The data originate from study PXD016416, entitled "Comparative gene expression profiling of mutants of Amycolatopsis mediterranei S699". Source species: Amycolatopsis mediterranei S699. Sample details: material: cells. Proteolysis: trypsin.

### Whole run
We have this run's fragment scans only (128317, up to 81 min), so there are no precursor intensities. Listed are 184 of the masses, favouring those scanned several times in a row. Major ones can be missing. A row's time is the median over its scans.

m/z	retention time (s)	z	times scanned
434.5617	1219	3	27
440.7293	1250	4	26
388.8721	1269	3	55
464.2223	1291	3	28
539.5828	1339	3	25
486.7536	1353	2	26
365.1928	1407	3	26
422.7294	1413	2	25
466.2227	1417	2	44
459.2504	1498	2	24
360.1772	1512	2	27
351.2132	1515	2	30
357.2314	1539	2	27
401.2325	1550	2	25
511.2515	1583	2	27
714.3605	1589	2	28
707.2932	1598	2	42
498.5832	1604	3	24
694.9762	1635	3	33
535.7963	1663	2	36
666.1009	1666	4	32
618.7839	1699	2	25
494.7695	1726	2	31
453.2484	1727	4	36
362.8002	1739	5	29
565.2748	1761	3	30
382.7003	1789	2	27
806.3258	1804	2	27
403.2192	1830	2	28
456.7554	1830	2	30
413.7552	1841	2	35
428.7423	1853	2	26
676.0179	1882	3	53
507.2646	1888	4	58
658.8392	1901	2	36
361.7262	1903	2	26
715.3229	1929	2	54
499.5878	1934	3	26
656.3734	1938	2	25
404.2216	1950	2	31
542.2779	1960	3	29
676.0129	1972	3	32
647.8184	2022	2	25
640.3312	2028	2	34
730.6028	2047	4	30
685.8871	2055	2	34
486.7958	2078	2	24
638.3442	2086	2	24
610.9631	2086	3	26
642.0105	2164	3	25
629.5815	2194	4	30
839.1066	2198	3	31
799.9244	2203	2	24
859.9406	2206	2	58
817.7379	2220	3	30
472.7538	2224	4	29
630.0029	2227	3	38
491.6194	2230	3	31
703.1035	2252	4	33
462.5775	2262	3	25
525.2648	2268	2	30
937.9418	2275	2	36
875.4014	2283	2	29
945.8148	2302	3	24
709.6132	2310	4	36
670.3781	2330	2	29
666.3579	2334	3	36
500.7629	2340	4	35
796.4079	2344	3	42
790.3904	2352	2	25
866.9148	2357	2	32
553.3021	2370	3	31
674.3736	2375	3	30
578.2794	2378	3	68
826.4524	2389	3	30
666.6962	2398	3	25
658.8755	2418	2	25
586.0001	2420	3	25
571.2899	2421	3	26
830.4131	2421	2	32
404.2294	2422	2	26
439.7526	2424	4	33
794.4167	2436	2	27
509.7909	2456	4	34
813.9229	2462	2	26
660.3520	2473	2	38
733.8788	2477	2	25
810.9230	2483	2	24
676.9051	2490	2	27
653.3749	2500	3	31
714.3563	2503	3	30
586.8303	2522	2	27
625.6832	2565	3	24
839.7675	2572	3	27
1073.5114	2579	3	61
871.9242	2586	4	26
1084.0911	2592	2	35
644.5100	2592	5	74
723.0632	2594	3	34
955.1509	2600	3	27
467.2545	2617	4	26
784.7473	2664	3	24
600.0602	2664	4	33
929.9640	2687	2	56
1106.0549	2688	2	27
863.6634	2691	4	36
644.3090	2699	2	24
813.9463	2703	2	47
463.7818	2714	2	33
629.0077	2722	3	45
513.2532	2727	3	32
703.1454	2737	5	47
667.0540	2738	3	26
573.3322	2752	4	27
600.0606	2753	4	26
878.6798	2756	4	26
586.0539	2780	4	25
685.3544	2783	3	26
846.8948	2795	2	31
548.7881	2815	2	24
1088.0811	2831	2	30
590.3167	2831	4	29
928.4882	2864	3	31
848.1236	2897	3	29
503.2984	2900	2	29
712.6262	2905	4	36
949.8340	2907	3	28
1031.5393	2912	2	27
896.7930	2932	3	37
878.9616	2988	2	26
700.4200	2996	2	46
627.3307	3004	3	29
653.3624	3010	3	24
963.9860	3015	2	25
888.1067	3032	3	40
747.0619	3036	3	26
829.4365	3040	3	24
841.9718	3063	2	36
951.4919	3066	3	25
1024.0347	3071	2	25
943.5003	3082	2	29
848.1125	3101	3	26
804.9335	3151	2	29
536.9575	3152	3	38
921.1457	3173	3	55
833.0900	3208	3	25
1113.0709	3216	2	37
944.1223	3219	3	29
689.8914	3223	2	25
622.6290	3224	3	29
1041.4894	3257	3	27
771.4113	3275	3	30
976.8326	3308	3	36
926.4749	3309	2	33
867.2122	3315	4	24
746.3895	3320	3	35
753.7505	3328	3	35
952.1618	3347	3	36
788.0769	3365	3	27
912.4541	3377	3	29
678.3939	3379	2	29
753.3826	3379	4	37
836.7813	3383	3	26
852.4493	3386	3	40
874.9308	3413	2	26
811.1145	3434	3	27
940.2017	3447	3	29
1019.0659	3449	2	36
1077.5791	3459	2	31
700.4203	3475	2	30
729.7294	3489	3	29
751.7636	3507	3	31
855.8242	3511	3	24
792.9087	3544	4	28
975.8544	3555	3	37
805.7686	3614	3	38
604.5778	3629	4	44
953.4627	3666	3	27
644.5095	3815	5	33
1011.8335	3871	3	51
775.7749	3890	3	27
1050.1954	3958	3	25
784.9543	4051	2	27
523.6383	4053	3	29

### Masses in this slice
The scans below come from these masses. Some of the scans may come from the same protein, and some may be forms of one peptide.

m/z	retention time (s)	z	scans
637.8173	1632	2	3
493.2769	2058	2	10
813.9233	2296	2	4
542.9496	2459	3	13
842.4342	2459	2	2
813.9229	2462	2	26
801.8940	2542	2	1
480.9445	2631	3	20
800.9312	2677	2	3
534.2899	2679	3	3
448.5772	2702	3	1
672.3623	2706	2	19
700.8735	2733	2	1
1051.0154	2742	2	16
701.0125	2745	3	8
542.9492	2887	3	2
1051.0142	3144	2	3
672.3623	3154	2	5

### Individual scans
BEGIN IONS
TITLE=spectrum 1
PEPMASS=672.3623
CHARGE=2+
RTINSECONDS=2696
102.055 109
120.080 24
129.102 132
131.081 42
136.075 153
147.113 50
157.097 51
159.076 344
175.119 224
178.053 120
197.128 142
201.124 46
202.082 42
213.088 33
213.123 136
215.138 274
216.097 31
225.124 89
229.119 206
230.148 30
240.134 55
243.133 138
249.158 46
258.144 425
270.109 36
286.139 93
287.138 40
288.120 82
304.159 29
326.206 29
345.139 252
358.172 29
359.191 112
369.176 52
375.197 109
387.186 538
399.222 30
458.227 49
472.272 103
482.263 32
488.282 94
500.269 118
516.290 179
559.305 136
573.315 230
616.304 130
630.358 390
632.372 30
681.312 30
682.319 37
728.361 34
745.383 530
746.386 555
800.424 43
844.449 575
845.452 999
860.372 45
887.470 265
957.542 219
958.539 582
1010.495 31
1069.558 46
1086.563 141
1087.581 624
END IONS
Best candidate: TGVEIVDAALAER - near certain
Explained peaks: 175.119 y1 +R; 304.159 y2 +E; 375.197 y3 +A; 488.282 y4 +L; 630.358 y6 +AA; 745.383 y7 +D; 844.449 y8 +V; 957.542 y9 +I; 1086.563 y10 +E; 159.076 b2 +TG; 258.144 b3 +V; 387.186 b4 +E; 500.269 b5 +I; 287.138 y2-NH3; 358.172 y3-NH3; 728.361 y7-NH3; 1069.558 y10-NH3; 240.134 b3-H2O; 369.176 b4-H2O; 482.263 b5-H2O; 131.081 a2; 230.148 a3; 359.191 a4; 472.272 a5; 286.139 int GVE; 399.222 int GVEI; 102.055 imm. E

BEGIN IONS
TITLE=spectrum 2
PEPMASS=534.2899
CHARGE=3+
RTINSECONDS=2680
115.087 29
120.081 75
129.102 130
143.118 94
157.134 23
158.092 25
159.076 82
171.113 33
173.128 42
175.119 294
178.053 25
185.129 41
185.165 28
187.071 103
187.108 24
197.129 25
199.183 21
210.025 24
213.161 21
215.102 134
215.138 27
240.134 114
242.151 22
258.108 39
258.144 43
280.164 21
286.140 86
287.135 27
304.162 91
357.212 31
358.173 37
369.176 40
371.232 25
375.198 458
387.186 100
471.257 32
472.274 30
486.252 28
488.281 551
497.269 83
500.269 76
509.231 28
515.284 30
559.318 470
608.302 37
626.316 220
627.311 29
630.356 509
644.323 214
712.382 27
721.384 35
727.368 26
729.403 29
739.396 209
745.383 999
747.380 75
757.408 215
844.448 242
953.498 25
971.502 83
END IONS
Compared with scan 1, this peptide measures about 257.14 Da heavier. The peaks in common include that scan's y1, y2, y3, y4, y6, y7 and y8. Shifted by that mass: that scan's b3 to 515.284 (b5 here), b4 to 644.323 (b6 here), b5 to 757.408 (b7 here).
Best candidate: EKTGVEIVDAALAER - near certain
Explained peaks: 175.119 y1 +R; 304.162 y2 +E; 375.198 y3 +A; 488.281 y4 +L; 559.318 y5 +A; 280.164 y5^2; 630.356 y6 +A; 745.383 y7 +D; 844.448 y8 +V; 258.144 b2 +EK; 515.284 b5 +TGV; 644.323 b6 +E; 757.408 b7 +I; 971.502 b9 +VD; 486.252 b9^2; 158.092 y1-NH3; 287.135 y2-NH3; 358.173 y3-NH3; 471.257 y4-NH3; 727.368 y7-H2O; 240.134 b2-H2O; 497.269 b5-H2O; 626.316 b6-H2O; 739.396 b7-H2O; 953.498 b9-H2O; 157.134 int AL-CO; 159.076 int TG; 185.129 int AL; 185.165 int IV-CO; 187.071 int DA; 187.108 int VD-CO; 213.161 int IV; 215.102 int VD; 258.108 int DAA; 286.140 int GVE; 387.186 int TGVE

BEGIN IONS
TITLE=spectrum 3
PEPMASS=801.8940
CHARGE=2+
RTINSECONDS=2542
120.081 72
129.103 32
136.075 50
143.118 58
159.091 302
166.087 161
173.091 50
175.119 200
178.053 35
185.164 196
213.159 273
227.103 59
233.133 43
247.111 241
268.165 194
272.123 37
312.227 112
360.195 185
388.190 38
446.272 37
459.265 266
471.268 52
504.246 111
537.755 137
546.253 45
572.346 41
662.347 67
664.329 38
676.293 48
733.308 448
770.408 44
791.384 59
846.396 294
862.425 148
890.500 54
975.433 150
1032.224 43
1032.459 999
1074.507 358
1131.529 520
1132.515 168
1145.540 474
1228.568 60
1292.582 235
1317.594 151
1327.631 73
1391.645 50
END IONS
Best candidate: ATLWGPDAESEASIR - near certain
Explained peaks: 175.119 y1 +R; 446.272 y4 +ASI; 662.347 y6 +SE; 791.384 y7 +E; 862.425 y8 +A; 1074.507 y10 +PD; 537.755 y10^2; 1131.529 y11 +G; 1317.594 y12 +W; 173.091 b2 +AT; 268.165 b3-H2O; 159.091 imm. W

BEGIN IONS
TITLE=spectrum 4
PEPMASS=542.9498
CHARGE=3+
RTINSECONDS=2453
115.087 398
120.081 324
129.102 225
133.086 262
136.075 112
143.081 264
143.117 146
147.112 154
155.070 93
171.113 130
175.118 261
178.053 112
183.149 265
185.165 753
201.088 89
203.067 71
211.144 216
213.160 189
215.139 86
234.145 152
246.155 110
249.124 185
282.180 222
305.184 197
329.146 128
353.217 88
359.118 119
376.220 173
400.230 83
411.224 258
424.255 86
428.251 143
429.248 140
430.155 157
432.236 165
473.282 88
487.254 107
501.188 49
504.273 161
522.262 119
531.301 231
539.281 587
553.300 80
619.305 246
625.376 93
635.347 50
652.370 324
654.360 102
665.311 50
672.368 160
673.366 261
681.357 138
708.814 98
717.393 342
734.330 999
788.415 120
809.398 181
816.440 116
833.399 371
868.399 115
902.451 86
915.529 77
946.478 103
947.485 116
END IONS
Best candidate: AAPLAEQLVDDQAASK - near certain
Explained peaks: 147.112 y1 +K; 234.145 y2 +S; 305.184 y3 +A; 376.220 y4 +A; 504.273 y5 +Q; 619.305 y6 +D; 734.330 y7 +D; 833.399 y8 +V; 946.478 y9 +L; 143.081 b2 +AA; 353.217 b4 +PL; 424.255 b5 +A; 553.300 b6 +E; 681.357 b7 +Q; 129.102 y1-H2O; 487.254 y5-NH3; 115.087 a2; 282.180 int APL; 329.146 int AEQ; 359.118 int DDQ; 411.224 int PLAE; 430.155 int DDQA; 539.281 int PLAEQ; 652.370 int PLAEQL; 947.485 y9 isotope

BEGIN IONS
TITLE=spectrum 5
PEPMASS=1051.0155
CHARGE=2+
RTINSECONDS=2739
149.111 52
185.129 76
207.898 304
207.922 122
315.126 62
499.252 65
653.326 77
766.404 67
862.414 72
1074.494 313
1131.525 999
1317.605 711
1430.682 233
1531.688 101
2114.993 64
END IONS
Against scan 3, the neutral mass is about 498.24 Da heavier. Recurring here: scan 3's y8, y10, y11 and y12.
Best candidate: LAAQDATLWGPDAESEASIR - very likely
Explained peaks: 862.414 y8; 1074.494 y10 +PD; 1131.525 y11 +G; 1317.605 y12 +W; 1430.682 y13 +L; 185.129 b2 +LA; 499.252 b5 +AQD; 653.326 b7-H2O; 766.404 b8-H2O

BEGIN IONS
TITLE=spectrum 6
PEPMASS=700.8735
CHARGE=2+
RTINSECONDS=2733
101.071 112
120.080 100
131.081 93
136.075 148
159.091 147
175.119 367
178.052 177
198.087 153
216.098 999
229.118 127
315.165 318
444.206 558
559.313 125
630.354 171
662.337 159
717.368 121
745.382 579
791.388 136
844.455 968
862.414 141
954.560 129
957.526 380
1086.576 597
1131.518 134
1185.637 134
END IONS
Compared with scan 1, the neutral mass is about 57.02 Da heavier. The peaks in common include that scan's y1, y6, y7, y8, y9 and y10. Moved by the same mass: that scan's b2 to 216.098, b3 to 315.165, b4 to 444.206.
Best candidate: [Carbamidomethyl]-TGVEIVDAALAER - likely
Explained peaks: 175.119 y1 +R; 559.313 y5; 630.354 y6 +A; 745.382 y7 +D; 844.455 y8 +V; 957.526 y9 +I; 1086.576 y10 +E; 1185.637 y11 +V; 216.098 b2 +[Carbamidomethyl]-TG; 315.165 b3 +V; 444.206 b4 +E; 198.087 b2-H2O; 131.081 a1; 229.118 int VE

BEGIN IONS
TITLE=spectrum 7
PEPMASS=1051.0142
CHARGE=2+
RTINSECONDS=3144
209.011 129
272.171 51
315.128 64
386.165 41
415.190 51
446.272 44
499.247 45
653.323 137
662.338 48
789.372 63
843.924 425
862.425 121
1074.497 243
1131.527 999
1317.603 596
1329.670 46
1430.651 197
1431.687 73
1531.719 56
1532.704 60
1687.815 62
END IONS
Same precursor as scan 5, but 7 min later. Recurring here: scan 5's b5, y8, y10, y11 and y12.
Best candidate: LAAQDATLWGPDAESEASIR - very likely
Explained peaks: 446.272 y4; 662.338 y6 +SE; 862.425 y8 +AE; 1074.497 y10 +PD; 1131.527 y11 +G; 1317.603 y12 +W; 1531.719 y14 +TL; 499.247 b5; 653.323 b7-H2O; 315.128 int AQD; 386.165 int AAQD

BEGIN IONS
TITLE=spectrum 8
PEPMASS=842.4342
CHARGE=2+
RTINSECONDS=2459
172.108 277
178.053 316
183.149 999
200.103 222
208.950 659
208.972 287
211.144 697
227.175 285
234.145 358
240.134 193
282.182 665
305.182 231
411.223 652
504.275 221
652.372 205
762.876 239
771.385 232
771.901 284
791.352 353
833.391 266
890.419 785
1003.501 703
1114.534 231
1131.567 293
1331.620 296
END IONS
Best candidate: AAPLAEQLVDD[Carbamidomethyl]QAASK - toss-up; AAPLAEQLVD[Carbamidomethyl]DQAASK - long shot
The fragments leave the site open.
Explained peaks (top candidate): 234.145 y2 +SK; 305.182 y3 +A; 504.275 y5 +QA; 791.352 y7 +DD[Carbamidomethyl]; 890.419 y8 +V; 1003.501 y9 +L; 1131.567 y10 +Q; 1331.620 y12 +AE; 771.385 y14^2 +PL; 240.134 b3 +AAP; 1114.534 y10-NH3; 762.876 y14-NH3^2; 172.108 int QA-CO; 183.149 int PL-CO; 200.103 int QA; 211.144 int PL; 282.182 int APL; 411.223 int PLAE

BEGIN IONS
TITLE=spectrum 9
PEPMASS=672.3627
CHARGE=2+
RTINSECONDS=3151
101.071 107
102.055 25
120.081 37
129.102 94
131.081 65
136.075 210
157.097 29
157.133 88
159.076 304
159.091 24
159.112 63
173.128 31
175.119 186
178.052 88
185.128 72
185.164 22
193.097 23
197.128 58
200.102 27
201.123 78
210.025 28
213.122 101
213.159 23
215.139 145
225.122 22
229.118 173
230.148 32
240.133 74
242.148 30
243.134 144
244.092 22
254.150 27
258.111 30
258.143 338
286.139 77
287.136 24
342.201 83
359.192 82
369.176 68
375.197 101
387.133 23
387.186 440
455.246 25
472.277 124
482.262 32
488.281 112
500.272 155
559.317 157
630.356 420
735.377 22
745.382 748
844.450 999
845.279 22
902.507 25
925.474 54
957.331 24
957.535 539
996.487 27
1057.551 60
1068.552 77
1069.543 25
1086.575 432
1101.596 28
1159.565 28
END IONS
Same precursor as scan 1, but 8 min later. Shared peaks include that scan's y1, y3, y4, y6, y7, y8, y9 and y10.
Best candidate: TGVEIVDAALAER - near certain
Explained peaks: 175.119 y1 +R; 375.197 y3 +AE; 488.281 y4 +L; 559.317 y5 +A; 630.356 y6 +A; 745.382 y7 +D; 844.450 y8 +V; 957.535 y9 +I; 1086.575 y10 +E; 159.076 b2 +TG; 258.143 b3 +V; 387.186 b4 +E; 500.272 b5 +I; 287.136 y2-NH3; 1069.543 y10-NH3; 240.133 b3-H2O; 369.176 b4-H2O; 482.262 b5-H2O; 131.081 a2; 230.148 a3; 359.192 a4; 472.277 a5; 129.102 int GV-CO; 157.097 int GV; 157.133 int AL-CO; 185.128 int AL; 185.164 int IV-CO; 201.123 int VE-CO; 213.159 int IV; 215.139 int EI-CO; 225.122 int EI-H2O; 229.118 int VE; 243.134 int EI; 286.139 int GVE; 342.201 int VEI; 102.055 imm. E

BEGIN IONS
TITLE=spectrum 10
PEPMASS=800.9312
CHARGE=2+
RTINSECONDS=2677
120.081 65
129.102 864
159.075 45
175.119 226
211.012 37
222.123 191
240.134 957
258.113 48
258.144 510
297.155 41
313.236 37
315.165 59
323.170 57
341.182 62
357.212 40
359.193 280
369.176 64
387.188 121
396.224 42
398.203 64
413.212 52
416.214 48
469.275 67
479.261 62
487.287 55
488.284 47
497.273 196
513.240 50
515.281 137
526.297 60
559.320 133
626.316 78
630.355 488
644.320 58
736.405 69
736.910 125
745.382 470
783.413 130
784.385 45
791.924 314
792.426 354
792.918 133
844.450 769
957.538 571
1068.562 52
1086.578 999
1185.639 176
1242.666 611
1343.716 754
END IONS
The same neutral mass as scan 2, in a different charge state and at about the same time. Recurring here: scan 2's b5, b6, y1, y4, y5, y6, y7 and y8.
Best candidate: EKTGVEIVDAALAER - near certain
Explained peaks: 175.119 y1 +R; 488.284 y4 +LAE; 559.320 y5 +A; 630.355 y6 +A; 745.382 y7 +D; 844.450 y8 +V; 957.538 y9 +I; 1086.578 y10 +E; 1185.639 y11 +V; 1242.666 y12 +G; 1343.716 y13 +T; 736.405 y14^2 +K; 258.144 b2 +EK; 359.193 b3 +T; 416.214 b4 +G; 515.281 b5 +V; 644.320 b6 +E; 1068.562 y10-H2O; 240.134 b2-H2O; 341.182 b3-H2O; 398.203 b4-H2O; 497.273 b5-H2O; 626.316 b6-H2O; 487.287 a5; 791.924 precursor-H2O^2; 159.075 int TG; 387.188 int TGVE; 792.426 precursor-H2O^2 isotope

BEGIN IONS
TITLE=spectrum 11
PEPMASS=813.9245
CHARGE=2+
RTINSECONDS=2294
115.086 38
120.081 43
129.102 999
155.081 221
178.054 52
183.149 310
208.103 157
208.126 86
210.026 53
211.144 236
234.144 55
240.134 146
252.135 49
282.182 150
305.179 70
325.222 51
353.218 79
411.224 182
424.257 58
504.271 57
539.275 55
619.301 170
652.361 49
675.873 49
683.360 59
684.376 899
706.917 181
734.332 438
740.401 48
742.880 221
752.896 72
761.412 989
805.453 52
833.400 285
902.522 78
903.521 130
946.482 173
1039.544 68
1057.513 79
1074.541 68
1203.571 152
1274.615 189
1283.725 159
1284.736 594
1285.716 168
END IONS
Same neutral mass as scan 4, in a different charge state, but 3 min earlier. Recurring here: that scan's b5, y2, y3, y5, y6, y7, y8 and y9.
Best candidate: AAPLAEQLVDDQAASK - near certain
Explained peaks: 234.144 y2 +SK; 305.179 y3 +A; 504.271 y5 +QA; 619.301 y6 +D; 734.332 y7 +D; 833.400 y8 +V; 946.482 y9 +L; 1074.541 y10 +Q; 1203.571 y11 +E; 1274.615 y12 +A; 742.880 y14^2 +PL; 240.134 b3 +AAP; 353.218 b4 +L; 424.257 b5 +A; 129.102 y1-H2O; 1057.513 y10-NH3; 115.086 a2; 325.222 a4; 282.182 int APL; 411.224 int PLAE; 652.361 int PLAEQL

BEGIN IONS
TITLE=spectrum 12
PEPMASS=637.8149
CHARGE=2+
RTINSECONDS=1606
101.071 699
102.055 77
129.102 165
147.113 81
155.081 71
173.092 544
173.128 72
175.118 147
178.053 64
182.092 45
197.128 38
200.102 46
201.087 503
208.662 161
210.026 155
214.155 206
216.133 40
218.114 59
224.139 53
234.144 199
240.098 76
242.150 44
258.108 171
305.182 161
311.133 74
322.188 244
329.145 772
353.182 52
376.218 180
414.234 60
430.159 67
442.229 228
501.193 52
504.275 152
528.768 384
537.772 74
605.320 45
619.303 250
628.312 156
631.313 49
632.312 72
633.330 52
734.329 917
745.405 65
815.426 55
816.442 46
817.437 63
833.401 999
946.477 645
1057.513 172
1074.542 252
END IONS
Relative to scan 4, this peptide measures about 352.21 Da lighter. Recurring here: scan 4's y2, y3, y4, y5, y6, y7, y8 and y9. Shifted by that mass: that scan's b6 to 201.087 (b2 here), b7 to 329.145 (b3 here).
Best candidate: AEQLVDDQAASK - near certain
Explained peaks: 147.113 y1 +K; 234.144 y2 +S; 305.182 y3 +A; 376.218 y4 +A; 504.275 y5 +Q; 619.303 y6 +D; 734.329 y7 +D; 833.401 y8 +V; 946.477 y9 +L; 1074.542 y10 +Q; 537.772 y10^2; 201.087 b2 +AE; 329.145 b3 +Q; 442.229 b4 +L; 129.102 y1-H2O; 216.133 y2-H2O; 1057.513 y10-NH3; 528.768 y10-H2O^2; 311.133 b3-H2O; 173.092 a2; 414.234 a4; 200.102 int QA; 214.155 int QL-CO; 240.098 int EQ-H2O; 242.150 int QL; 258.108 int EQ; 430.159 int DDQA; 101.071 imm. Q; 102.055 imm. E

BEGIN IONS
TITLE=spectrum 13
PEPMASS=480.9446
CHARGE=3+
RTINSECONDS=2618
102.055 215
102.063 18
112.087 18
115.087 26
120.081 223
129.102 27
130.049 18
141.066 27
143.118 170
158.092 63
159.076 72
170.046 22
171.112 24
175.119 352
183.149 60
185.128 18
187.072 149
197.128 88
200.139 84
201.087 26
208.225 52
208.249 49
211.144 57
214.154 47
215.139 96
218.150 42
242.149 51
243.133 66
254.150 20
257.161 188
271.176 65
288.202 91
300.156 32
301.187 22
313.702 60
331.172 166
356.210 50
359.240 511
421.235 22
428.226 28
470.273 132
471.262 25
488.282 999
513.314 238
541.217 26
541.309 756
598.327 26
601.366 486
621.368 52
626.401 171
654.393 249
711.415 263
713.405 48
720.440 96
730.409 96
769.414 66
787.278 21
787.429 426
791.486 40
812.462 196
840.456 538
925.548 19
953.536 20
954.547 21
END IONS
Best candidate: SSRPLIGEIEALR - near certain
Explained peaks: 175.119 y1 +R; 288.202 y2 +L; 359.240 y3 +A; 488.282 y4 +E; 601.366 y5 +I; 301.187 y5^2; 730.409 y6 +E; 787.429 y7 +G; 331.172 b3 +SSR; 428.226 b4 +P; 541.309 b5 +L; 654.393 b6 +I; 711.415 b7 +G; 356.210 b7^2; 840.456 b8 +E; 953.536 b9 +I; 158.092 y1-NH3; 271.176 y2-NH3; 470.273 y4-H2O; 769.414 y7-H2O; 513.314 a5; 626.401 a6; 812.462 a8; 925.548 a9; 143.118 int IG-CO; 159.076 int GE-CO; 171.112 int IG; 183.149 int PL-CO; 185.128 int AL; 187.072 int GE; 201.087 int EA; 211.144 int PL; 215.139 int EI-CO; 243.133 int EI; 300.156 int IGE; 102.055 imm. E; 112.087 imm. R-NH3; 954.547 b9 isotope

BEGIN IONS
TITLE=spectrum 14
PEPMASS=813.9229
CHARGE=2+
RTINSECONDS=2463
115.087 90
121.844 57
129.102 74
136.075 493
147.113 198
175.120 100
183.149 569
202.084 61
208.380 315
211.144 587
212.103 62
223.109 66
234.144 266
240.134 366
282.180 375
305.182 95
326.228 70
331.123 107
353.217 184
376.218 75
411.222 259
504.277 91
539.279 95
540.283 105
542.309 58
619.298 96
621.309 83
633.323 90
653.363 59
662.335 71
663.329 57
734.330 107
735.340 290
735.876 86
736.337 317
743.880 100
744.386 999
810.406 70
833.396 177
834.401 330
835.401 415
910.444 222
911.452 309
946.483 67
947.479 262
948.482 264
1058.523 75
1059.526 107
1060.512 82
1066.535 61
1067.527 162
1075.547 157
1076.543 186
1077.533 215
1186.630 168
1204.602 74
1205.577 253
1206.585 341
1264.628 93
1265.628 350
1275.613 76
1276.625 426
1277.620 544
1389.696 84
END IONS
Same precursor as scan 11, but 3 min later. Recurring here: scan 11's b4, y2, y3, y5, y6, y7, y8 and y9.
Best candidate: AAPLAEQLVDDQAASK - very likely
Explained peaks: 147.113 y1 +K; 234.144 y2 +S; 305.182 y3 +A; 376.218 y4 +A; 504.277 y5 +Q; 619.298 y6 +D; 734.330 y7 +D; 833.396 y8 +V; 946.483 y9 +L; 240.134 b3 +AAP; 353.217 b4 +L; 129.102 y1-H2O; 115.087 a2

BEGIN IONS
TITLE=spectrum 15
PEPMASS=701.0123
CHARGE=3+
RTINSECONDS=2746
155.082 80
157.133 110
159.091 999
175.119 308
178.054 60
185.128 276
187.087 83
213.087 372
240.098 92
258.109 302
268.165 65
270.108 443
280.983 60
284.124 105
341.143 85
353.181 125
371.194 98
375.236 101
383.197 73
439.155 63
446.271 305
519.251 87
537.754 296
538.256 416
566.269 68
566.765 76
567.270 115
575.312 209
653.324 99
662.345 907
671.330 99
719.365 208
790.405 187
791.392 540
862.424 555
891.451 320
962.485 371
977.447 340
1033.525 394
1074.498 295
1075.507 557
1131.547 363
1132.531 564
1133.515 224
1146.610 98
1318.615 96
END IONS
The same neutral mass as scan 7, in a different charge state, but 7 min earlier. Recurring here: that scan's y4, y6, y8, y10 and y11.
Best candidate: LAAQDATLWGPDAESEASIR - near certain
Explained peaks: 175.119 y1 +R; 375.236 y3 +SI; 446.271 y4 +A; 575.312 y5 +E; 662.345 y6 +S; 791.392 y7 +E; 862.424 y8 +A; 977.447 y9 +D; 1074.498 y10 +P; 537.754 y10^2; 1131.547 y11 +G; 566.269 y11^2; 185.128 b2 +LA; 671.330 b7; 653.324 b7-H2O; 157.133 a2; 155.082 int GP; 213.087 int PD; 270.108 int GPD; 284.124 int PDA; 341.143 int GPDA; 159.091 imm. W

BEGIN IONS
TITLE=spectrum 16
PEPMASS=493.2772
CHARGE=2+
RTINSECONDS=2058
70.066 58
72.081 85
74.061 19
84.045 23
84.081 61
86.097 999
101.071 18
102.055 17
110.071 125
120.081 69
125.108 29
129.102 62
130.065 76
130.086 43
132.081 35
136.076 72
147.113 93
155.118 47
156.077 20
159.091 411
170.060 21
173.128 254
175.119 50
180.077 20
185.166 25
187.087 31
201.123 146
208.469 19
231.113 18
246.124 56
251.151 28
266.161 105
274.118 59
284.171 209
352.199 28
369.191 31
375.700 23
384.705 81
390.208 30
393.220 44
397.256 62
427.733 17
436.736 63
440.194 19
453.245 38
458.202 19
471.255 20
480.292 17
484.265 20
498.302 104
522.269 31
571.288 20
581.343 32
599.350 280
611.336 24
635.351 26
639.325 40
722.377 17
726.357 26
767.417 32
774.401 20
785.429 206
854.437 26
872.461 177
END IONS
Best candidate: LSWTTLHK - near certain
Explained peaks: 147.113 y1 +K; 284.171 y2 +H; 397.256 y3 +L; 498.302 y4 +T; 599.350 y5 +T; 785.429 y6 +W; 393.220 y6^2; 872.461 y7 +S; 436.736 y7^2; 201.123 b2 +LS; 129.102 y1-H2O; 130.086 y1-NH3; 266.161 y2-H2O; 480.292 y4-H2O; 581.343 y5-H2O; 767.417 y6-H2O; 384.705 y6-NH3^2; 427.733 y7-H2O^2; 369.191 b3-H2O; 571.288 b5-H2O; 173.128 a2; 246.124 int SW-CO; 251.151 int LH; 274.118 int SW; 352.199 int TLH; 453.245 int TTLH; 74.061 imm. T; 84.081 imm. K-NH3; 86.097 imm. L/I; 110.071 imm. H; 159.091 imm. W

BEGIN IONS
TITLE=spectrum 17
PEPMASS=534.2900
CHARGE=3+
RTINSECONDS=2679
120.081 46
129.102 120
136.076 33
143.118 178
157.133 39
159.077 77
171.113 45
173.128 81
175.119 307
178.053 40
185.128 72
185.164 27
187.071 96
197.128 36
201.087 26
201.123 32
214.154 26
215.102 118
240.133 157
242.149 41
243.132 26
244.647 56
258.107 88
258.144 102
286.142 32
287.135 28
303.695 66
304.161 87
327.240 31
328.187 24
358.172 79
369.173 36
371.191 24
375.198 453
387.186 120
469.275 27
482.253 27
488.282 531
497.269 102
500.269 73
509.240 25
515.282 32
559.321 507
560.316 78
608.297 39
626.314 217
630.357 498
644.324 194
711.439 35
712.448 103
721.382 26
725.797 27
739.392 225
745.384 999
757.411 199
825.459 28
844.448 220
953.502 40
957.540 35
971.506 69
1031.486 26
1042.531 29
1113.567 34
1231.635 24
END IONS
Same precursor as scan 2 and at about the same time. Shared peaks include scan 2's y1, y2, y3, y4, y5, y6, y7 and y8.
Best candidate: EKTGVEIVDAALAER - near certain
Explained peaks: 175.119 y1 +R; 304.161 y2 +E; 375.198 y3 +A; 488.282 y4 +L; 244.647 y4^2; 559.321 y5 +A; 630.357 y6 +A; 745.384 y7 +D; 844.448 y8 +V; 957.540 y9 +I; 258.144 b2 +EK; 515.282 b5 +TGV; 644.324 b6 +E; 757.411 b7 +I; 971.506 b9 +VD; 1042.531 b10 +A; 1113.567 b11 +A; 287.135 y2-NH3; 358.172 y3-NH3; 240.133 b2-H2O; 497.269 b5-H2O; 626.314 b6-H2O; 739.392 b7-H2O; 953.502 b9-H2O; 157.133 int AL-CO; 159.077 int TG; 185.128 int AL; 187.071 int DA; 201.087 int AE; 215.102 int VD; 243.132 int EI; 258.107 int DAA; 286.142 int GVE; 328.187 int IVD; 371.191 int DAAL; 387.186 int TGVE

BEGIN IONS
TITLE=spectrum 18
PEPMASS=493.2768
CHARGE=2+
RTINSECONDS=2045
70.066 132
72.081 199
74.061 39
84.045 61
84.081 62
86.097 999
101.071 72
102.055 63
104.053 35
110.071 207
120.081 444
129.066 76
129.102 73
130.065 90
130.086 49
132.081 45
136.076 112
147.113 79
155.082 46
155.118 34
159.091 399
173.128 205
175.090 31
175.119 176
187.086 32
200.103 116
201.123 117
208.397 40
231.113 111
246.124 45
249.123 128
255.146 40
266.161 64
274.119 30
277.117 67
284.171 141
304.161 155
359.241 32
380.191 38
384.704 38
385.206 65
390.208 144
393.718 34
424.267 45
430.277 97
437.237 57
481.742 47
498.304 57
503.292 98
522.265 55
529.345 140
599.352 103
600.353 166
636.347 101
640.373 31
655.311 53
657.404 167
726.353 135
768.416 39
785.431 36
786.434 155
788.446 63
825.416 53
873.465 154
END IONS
Same precursor as scan 16 and at about the same time. Shared peaks include that scan's b2, y1, y2, y4, y5 and y6.
Best candidate: LSWTTLHK - near certain
Explained peaks: 147.113 y1 +K; 284.171 y2 +H; 498.304 y4 +TL; 599.352 y5 +T; 785.431 y6 +W; 201.123 b2 +LS; 129.102 y1-H2O; 130.086 y1-NH3; 266.161 y2-H2O; 384.704 y6-NH3^2; 173.128 a2; 74.061 imm. T; 84.081 imm. K-NH3; 86.097 imm. L/I; 110.071 imm. H; 159.091 imm. W

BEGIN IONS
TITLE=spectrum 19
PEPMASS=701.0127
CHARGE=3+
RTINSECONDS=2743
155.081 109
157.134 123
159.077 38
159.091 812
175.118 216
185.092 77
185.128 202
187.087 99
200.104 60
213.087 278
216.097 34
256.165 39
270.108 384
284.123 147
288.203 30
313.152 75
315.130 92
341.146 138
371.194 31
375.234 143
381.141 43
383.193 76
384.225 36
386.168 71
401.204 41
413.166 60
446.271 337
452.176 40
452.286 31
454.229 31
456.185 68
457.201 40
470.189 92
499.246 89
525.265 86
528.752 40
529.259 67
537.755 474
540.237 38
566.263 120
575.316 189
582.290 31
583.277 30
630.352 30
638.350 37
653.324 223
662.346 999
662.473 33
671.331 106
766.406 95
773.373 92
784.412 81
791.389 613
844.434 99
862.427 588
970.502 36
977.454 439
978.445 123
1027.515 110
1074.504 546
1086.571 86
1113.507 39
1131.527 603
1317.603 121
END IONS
Same neutral mass as scan 5, at another charge and at about the same time. Shared peaks include scan 5's b2, b5, y8, y10, y11 and y12.
Best candidate: LAAQDATLWGPDAESEASIR - near certain
Explained peaks: 175.118 y1 +R; 288.203 y2 +I; 375.234 y3 +S; 446.271 y4 +A; 575.316 y5 +E; 662.346 y6 +S; 791.389 y7 +E; 862.427 y8 +A; 977.454 y9 +D; 1074.504 y10 +P; 537.755 y10^2; 1131.527 y11 +G; 566.263 y11^2; 1317.603 y12 +W; 185.128 b2 +LA; 256.165 b3 +A; 384.225 b4 +Q; 499.246 b5 +D; 671.331 b7 +AT; 784.412 b8 +L; 970.502 b9 +W; 1027.515 b10 +G; 773.373 y7-H2O; 528.752 y10-H2O^2; 1113.507 y11-H2O; 653.324 b7-H2O; 766.406 b8-H2O; 157.134 a2; 155.081 int GP; 159.077 int AS; 185.092 int PD-CO; 200.104 int AQ; 213.087 int PD; 270.108 int GPD; 284.123 int PDA; 315.130 int AQD; 341.146 int GPDA; 386.168 int AAQD; 401.204 int DATL; 413.166 int PDAE; 456.185 int WGPD; 159.091 imm. W

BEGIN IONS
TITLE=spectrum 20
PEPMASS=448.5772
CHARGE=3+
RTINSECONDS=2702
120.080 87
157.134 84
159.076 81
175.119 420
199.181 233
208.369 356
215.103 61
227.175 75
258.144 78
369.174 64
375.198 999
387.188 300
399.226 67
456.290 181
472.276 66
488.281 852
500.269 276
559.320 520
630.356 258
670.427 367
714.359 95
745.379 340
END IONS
Same neutral mass as scan 1, at another charge and at about the same time. Recurring here: scan 1's b3, b4, b5, y1, y3, y4, y6 and y7.
Best candidate: TGVEIVDAALAER - near certain
Explained peaks: 175.119 y1 +R; 375.198 y3 +AE; 488.281 y4 +L; 559.320 y5 +A; 630.356 y6 +A; 745.379 y7 +D; 159.076 b2 +TG; 258.144 b3 +V; 387.188 b4 +E; 500.269 b5 +I; 714.359 b7 +VD; 369.174 b4-H2O; 472.276 a5; 215.103 int VD

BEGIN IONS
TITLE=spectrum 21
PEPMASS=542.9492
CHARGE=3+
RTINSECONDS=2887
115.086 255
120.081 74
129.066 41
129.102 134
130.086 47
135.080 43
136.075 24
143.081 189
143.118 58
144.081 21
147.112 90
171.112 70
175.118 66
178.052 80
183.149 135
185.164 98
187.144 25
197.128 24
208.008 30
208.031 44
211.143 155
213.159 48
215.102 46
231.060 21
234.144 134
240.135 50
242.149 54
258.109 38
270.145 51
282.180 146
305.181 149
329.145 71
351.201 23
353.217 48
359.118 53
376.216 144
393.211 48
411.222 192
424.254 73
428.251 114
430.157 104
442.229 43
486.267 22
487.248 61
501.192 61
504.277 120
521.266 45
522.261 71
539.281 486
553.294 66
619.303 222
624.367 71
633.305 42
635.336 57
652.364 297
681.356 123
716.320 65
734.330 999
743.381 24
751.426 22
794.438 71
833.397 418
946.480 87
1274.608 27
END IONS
The same precursor as scan 4, but 7 min later. Shared peaks include that scan's y2, y3, y4, y5, y6, y7, y8 and y9.
Best candidate: AAPLAEQLVDDQAASK - near certain
Explained peaks: 147.112 y1 +K; 234.144 y2 +S; 305.181 y3 +A; 376.216 y4 +A; 504.277 y5 +Q; 619.303 y6 +D; 734.330 y7 +D; 833.397 y8 +V; 946.480 y9 +L; 1274.608 y12 +AEQ; 143.081 b2 +AA; 240.135 b3 +P; 353.217 b4 +L; 424.254 b5 +A; 553.294 b6 +E; 681.356 b7 +Q; 794.438 b8 +L; 129.102 y1-H2O; 130.086 y1-NH3; 486.267 y5-H2O; 487.248 y5-NH3; 716.320 y7-H2O; 115.086 a2; 183.149 int PL-CO; 185.164 int LV-CO; 211.143 int PL; 213.159 int LV; 215.102 int VD; 231.060 int DD; 242.149 int QL; 258.109 int EQ; 282.180 int APL; 329.145 int AEQ; 359.118 int DDQ; 411.222 int PLAE; 430.157 int DDQA; 442.229 int LAEQ; 539.281 int PLAEQ; 652.364 int PLAEQL

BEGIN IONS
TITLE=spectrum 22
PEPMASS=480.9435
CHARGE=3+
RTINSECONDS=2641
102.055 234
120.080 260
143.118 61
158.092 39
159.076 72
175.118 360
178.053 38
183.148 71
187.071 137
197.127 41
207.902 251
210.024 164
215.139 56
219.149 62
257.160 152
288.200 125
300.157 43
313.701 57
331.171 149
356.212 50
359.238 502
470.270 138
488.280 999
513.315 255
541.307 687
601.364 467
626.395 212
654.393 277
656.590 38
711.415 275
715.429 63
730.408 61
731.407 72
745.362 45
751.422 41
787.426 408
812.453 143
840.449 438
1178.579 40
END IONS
The same precursor as scan 13 and at about the same time. The peaks in common include scan 13's b8, y1, y2, y3, y4, y5, y6 and y7.
Best candidate: SSRPLIGEIEALR - near certain
Explained peaks: 175.118 y1 +R; 288.200 y2 +L; 359.238 y3 +A; 488.280 y4 +E; 601.364 y5 +I; 730.408 y6 +E; 787.426 y7 +G; 331.171 b3 +SSR; 541.307 b5 +PL; 654.393 b6 +I; 711.415 b7 +G; 356.212 b7^2; 840.449 b8 +E; 158.092 y1-NH3; 470.270 y4-H2O; 513.315 a5; 626.395 a6; 812.453 a8; 159.076 int GE-CO; 187.071 int GE; 300.157 int IGE; 102.055 imm. E

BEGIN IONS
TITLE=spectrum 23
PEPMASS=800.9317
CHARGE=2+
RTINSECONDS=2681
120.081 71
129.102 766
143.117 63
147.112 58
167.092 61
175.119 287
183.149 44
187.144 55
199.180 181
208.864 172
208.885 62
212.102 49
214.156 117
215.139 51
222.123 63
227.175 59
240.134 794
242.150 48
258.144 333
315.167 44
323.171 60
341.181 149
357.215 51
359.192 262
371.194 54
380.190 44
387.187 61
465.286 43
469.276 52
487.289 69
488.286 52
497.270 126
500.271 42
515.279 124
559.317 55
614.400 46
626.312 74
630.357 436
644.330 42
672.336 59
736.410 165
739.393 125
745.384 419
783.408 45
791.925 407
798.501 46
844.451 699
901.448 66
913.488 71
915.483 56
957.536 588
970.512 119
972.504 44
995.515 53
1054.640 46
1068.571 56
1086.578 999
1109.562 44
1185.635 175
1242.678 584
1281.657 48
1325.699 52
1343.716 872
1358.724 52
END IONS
Same neutral mass as scan 17, at another charge and at about the same time. Recurring here: scan 17's b6, y1, y4, y5, y6, y7, y8 and y9.
Best candidate: EKTGVEIVDAALAER - near certain
Explained peaks: 175.119 y1 +R; 488.286 y4 +LAE; 559.317 y5 +A; 630.357 y6 +A; 745.384 y7 +D; 844.451 y8 +V; 957.536 y9 +I; 1086.578 y10 +E; 1185.635 y11 +V; 1242.678 y12 +G; 1343.716 y13 +T; 736.410 y14^2 +K; 258.144 b2 +EK; 359.192 b3 +T; 515.279 b5 +GV; 644.330 b6 +E; 1068.571 y10-H2O; 1325.699 y13-H2O; 240.134 b2-H2O; 341.181 b3-H2O; 497.270 b5-H2O; 626.312 b6-H2O; 739.393 b7-H2O; 487.289 a5; 791.925 precursor-H2O^2; 371.194 int DAAL; 387.187 int TGVE

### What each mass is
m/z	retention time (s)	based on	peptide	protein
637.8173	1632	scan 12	AEQLVDDQAASK	Glucose-6-phosphate isomerase (A0A9R0NVF2)
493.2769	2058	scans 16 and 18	LSWTTLHK	Glucose-6-phosphate isomerase (A0A9R0NVF2)
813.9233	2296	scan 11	AAPLAEQLVDDQAASK	Glucose-6-phosphate isomerase (A0A9R0NVF2)
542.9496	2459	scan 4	AAPLAEQLVDDQAASK	Glucose-6-phosphate isomerase (A0A9R0NVF2)
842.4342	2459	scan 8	AAPLAEQLVDD[Carbamidomethyl]QAASK (only a guess)	Glucose-6-phosphate isomerase (A0A9R0NVF2), if the peptide is right
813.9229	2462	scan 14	AAPLAEQLVDDQAASK	Glucose-6-phosphate isomerase (A0A9R0NVF2)
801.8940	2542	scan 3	ATLWGPDAESEASIR	Glucose-6-phosphate isomerase (A0A9R0NVF2)
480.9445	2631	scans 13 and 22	SSRPLIGEIEALR	Glucose-6-phosphate isomerase (A0A9R0NVF2)
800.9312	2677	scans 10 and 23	EKTGVEIVDAALAER	Glucose-6-phosphate isomerase (A0A9R0NVF2)
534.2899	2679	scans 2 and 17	EKTGVEIVDAALAER	Glucose-6-phosphate isomerase (A0A9R0NVF2)
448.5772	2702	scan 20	TGVEIVDAALAER	Glucose-6-phosphate isomerase (A0A9R0NVF2)
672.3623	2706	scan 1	TGVEIVDAALAER	Glucose-6-phosphate isomerase (A0A9R0NVF2)
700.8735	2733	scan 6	[Carbamidomethyl]-TGVEIVDAALAER (uncertain)	Glucose-6-phosphate isomerase (A0A9R0NVF2), if the peptide is right
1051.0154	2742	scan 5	LAAQDATLWGPDAESEASIR	Glucose-6-phosphate isomerase (A0A9R0NVF2)
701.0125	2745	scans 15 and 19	LAAQDATLWGPDAESEASIR	Glucose-6-phosphate isomerase (A0A9R0NVF2)
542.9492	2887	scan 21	AAPLAEQLVDDQAASK	Glucose-6-phosphate isomerase (A0A9R0NVF2)
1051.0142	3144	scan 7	LAAQDATLWGPDAESEASIR	Glucose-6-phosphate isomerase (A0A9R0NVF2)
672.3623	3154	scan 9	TGVEIVDAALAER	Glucose-6-phosphate isomerase (A0A9R0NVF2)

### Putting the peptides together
- Scans 1, 2, 3, 4, 5, 7, 9, 10, 11, 12, 13, 14, 15, 16, 17, 18, 19, 20, 21, 22 and 23: 8 peptides of Glucose-6-phosphate isomerase (RAM_14265, A0A9R0NVF2). These scans cover residues 5-76 of its 540 residues. Scans 6 and 8 may belong here too.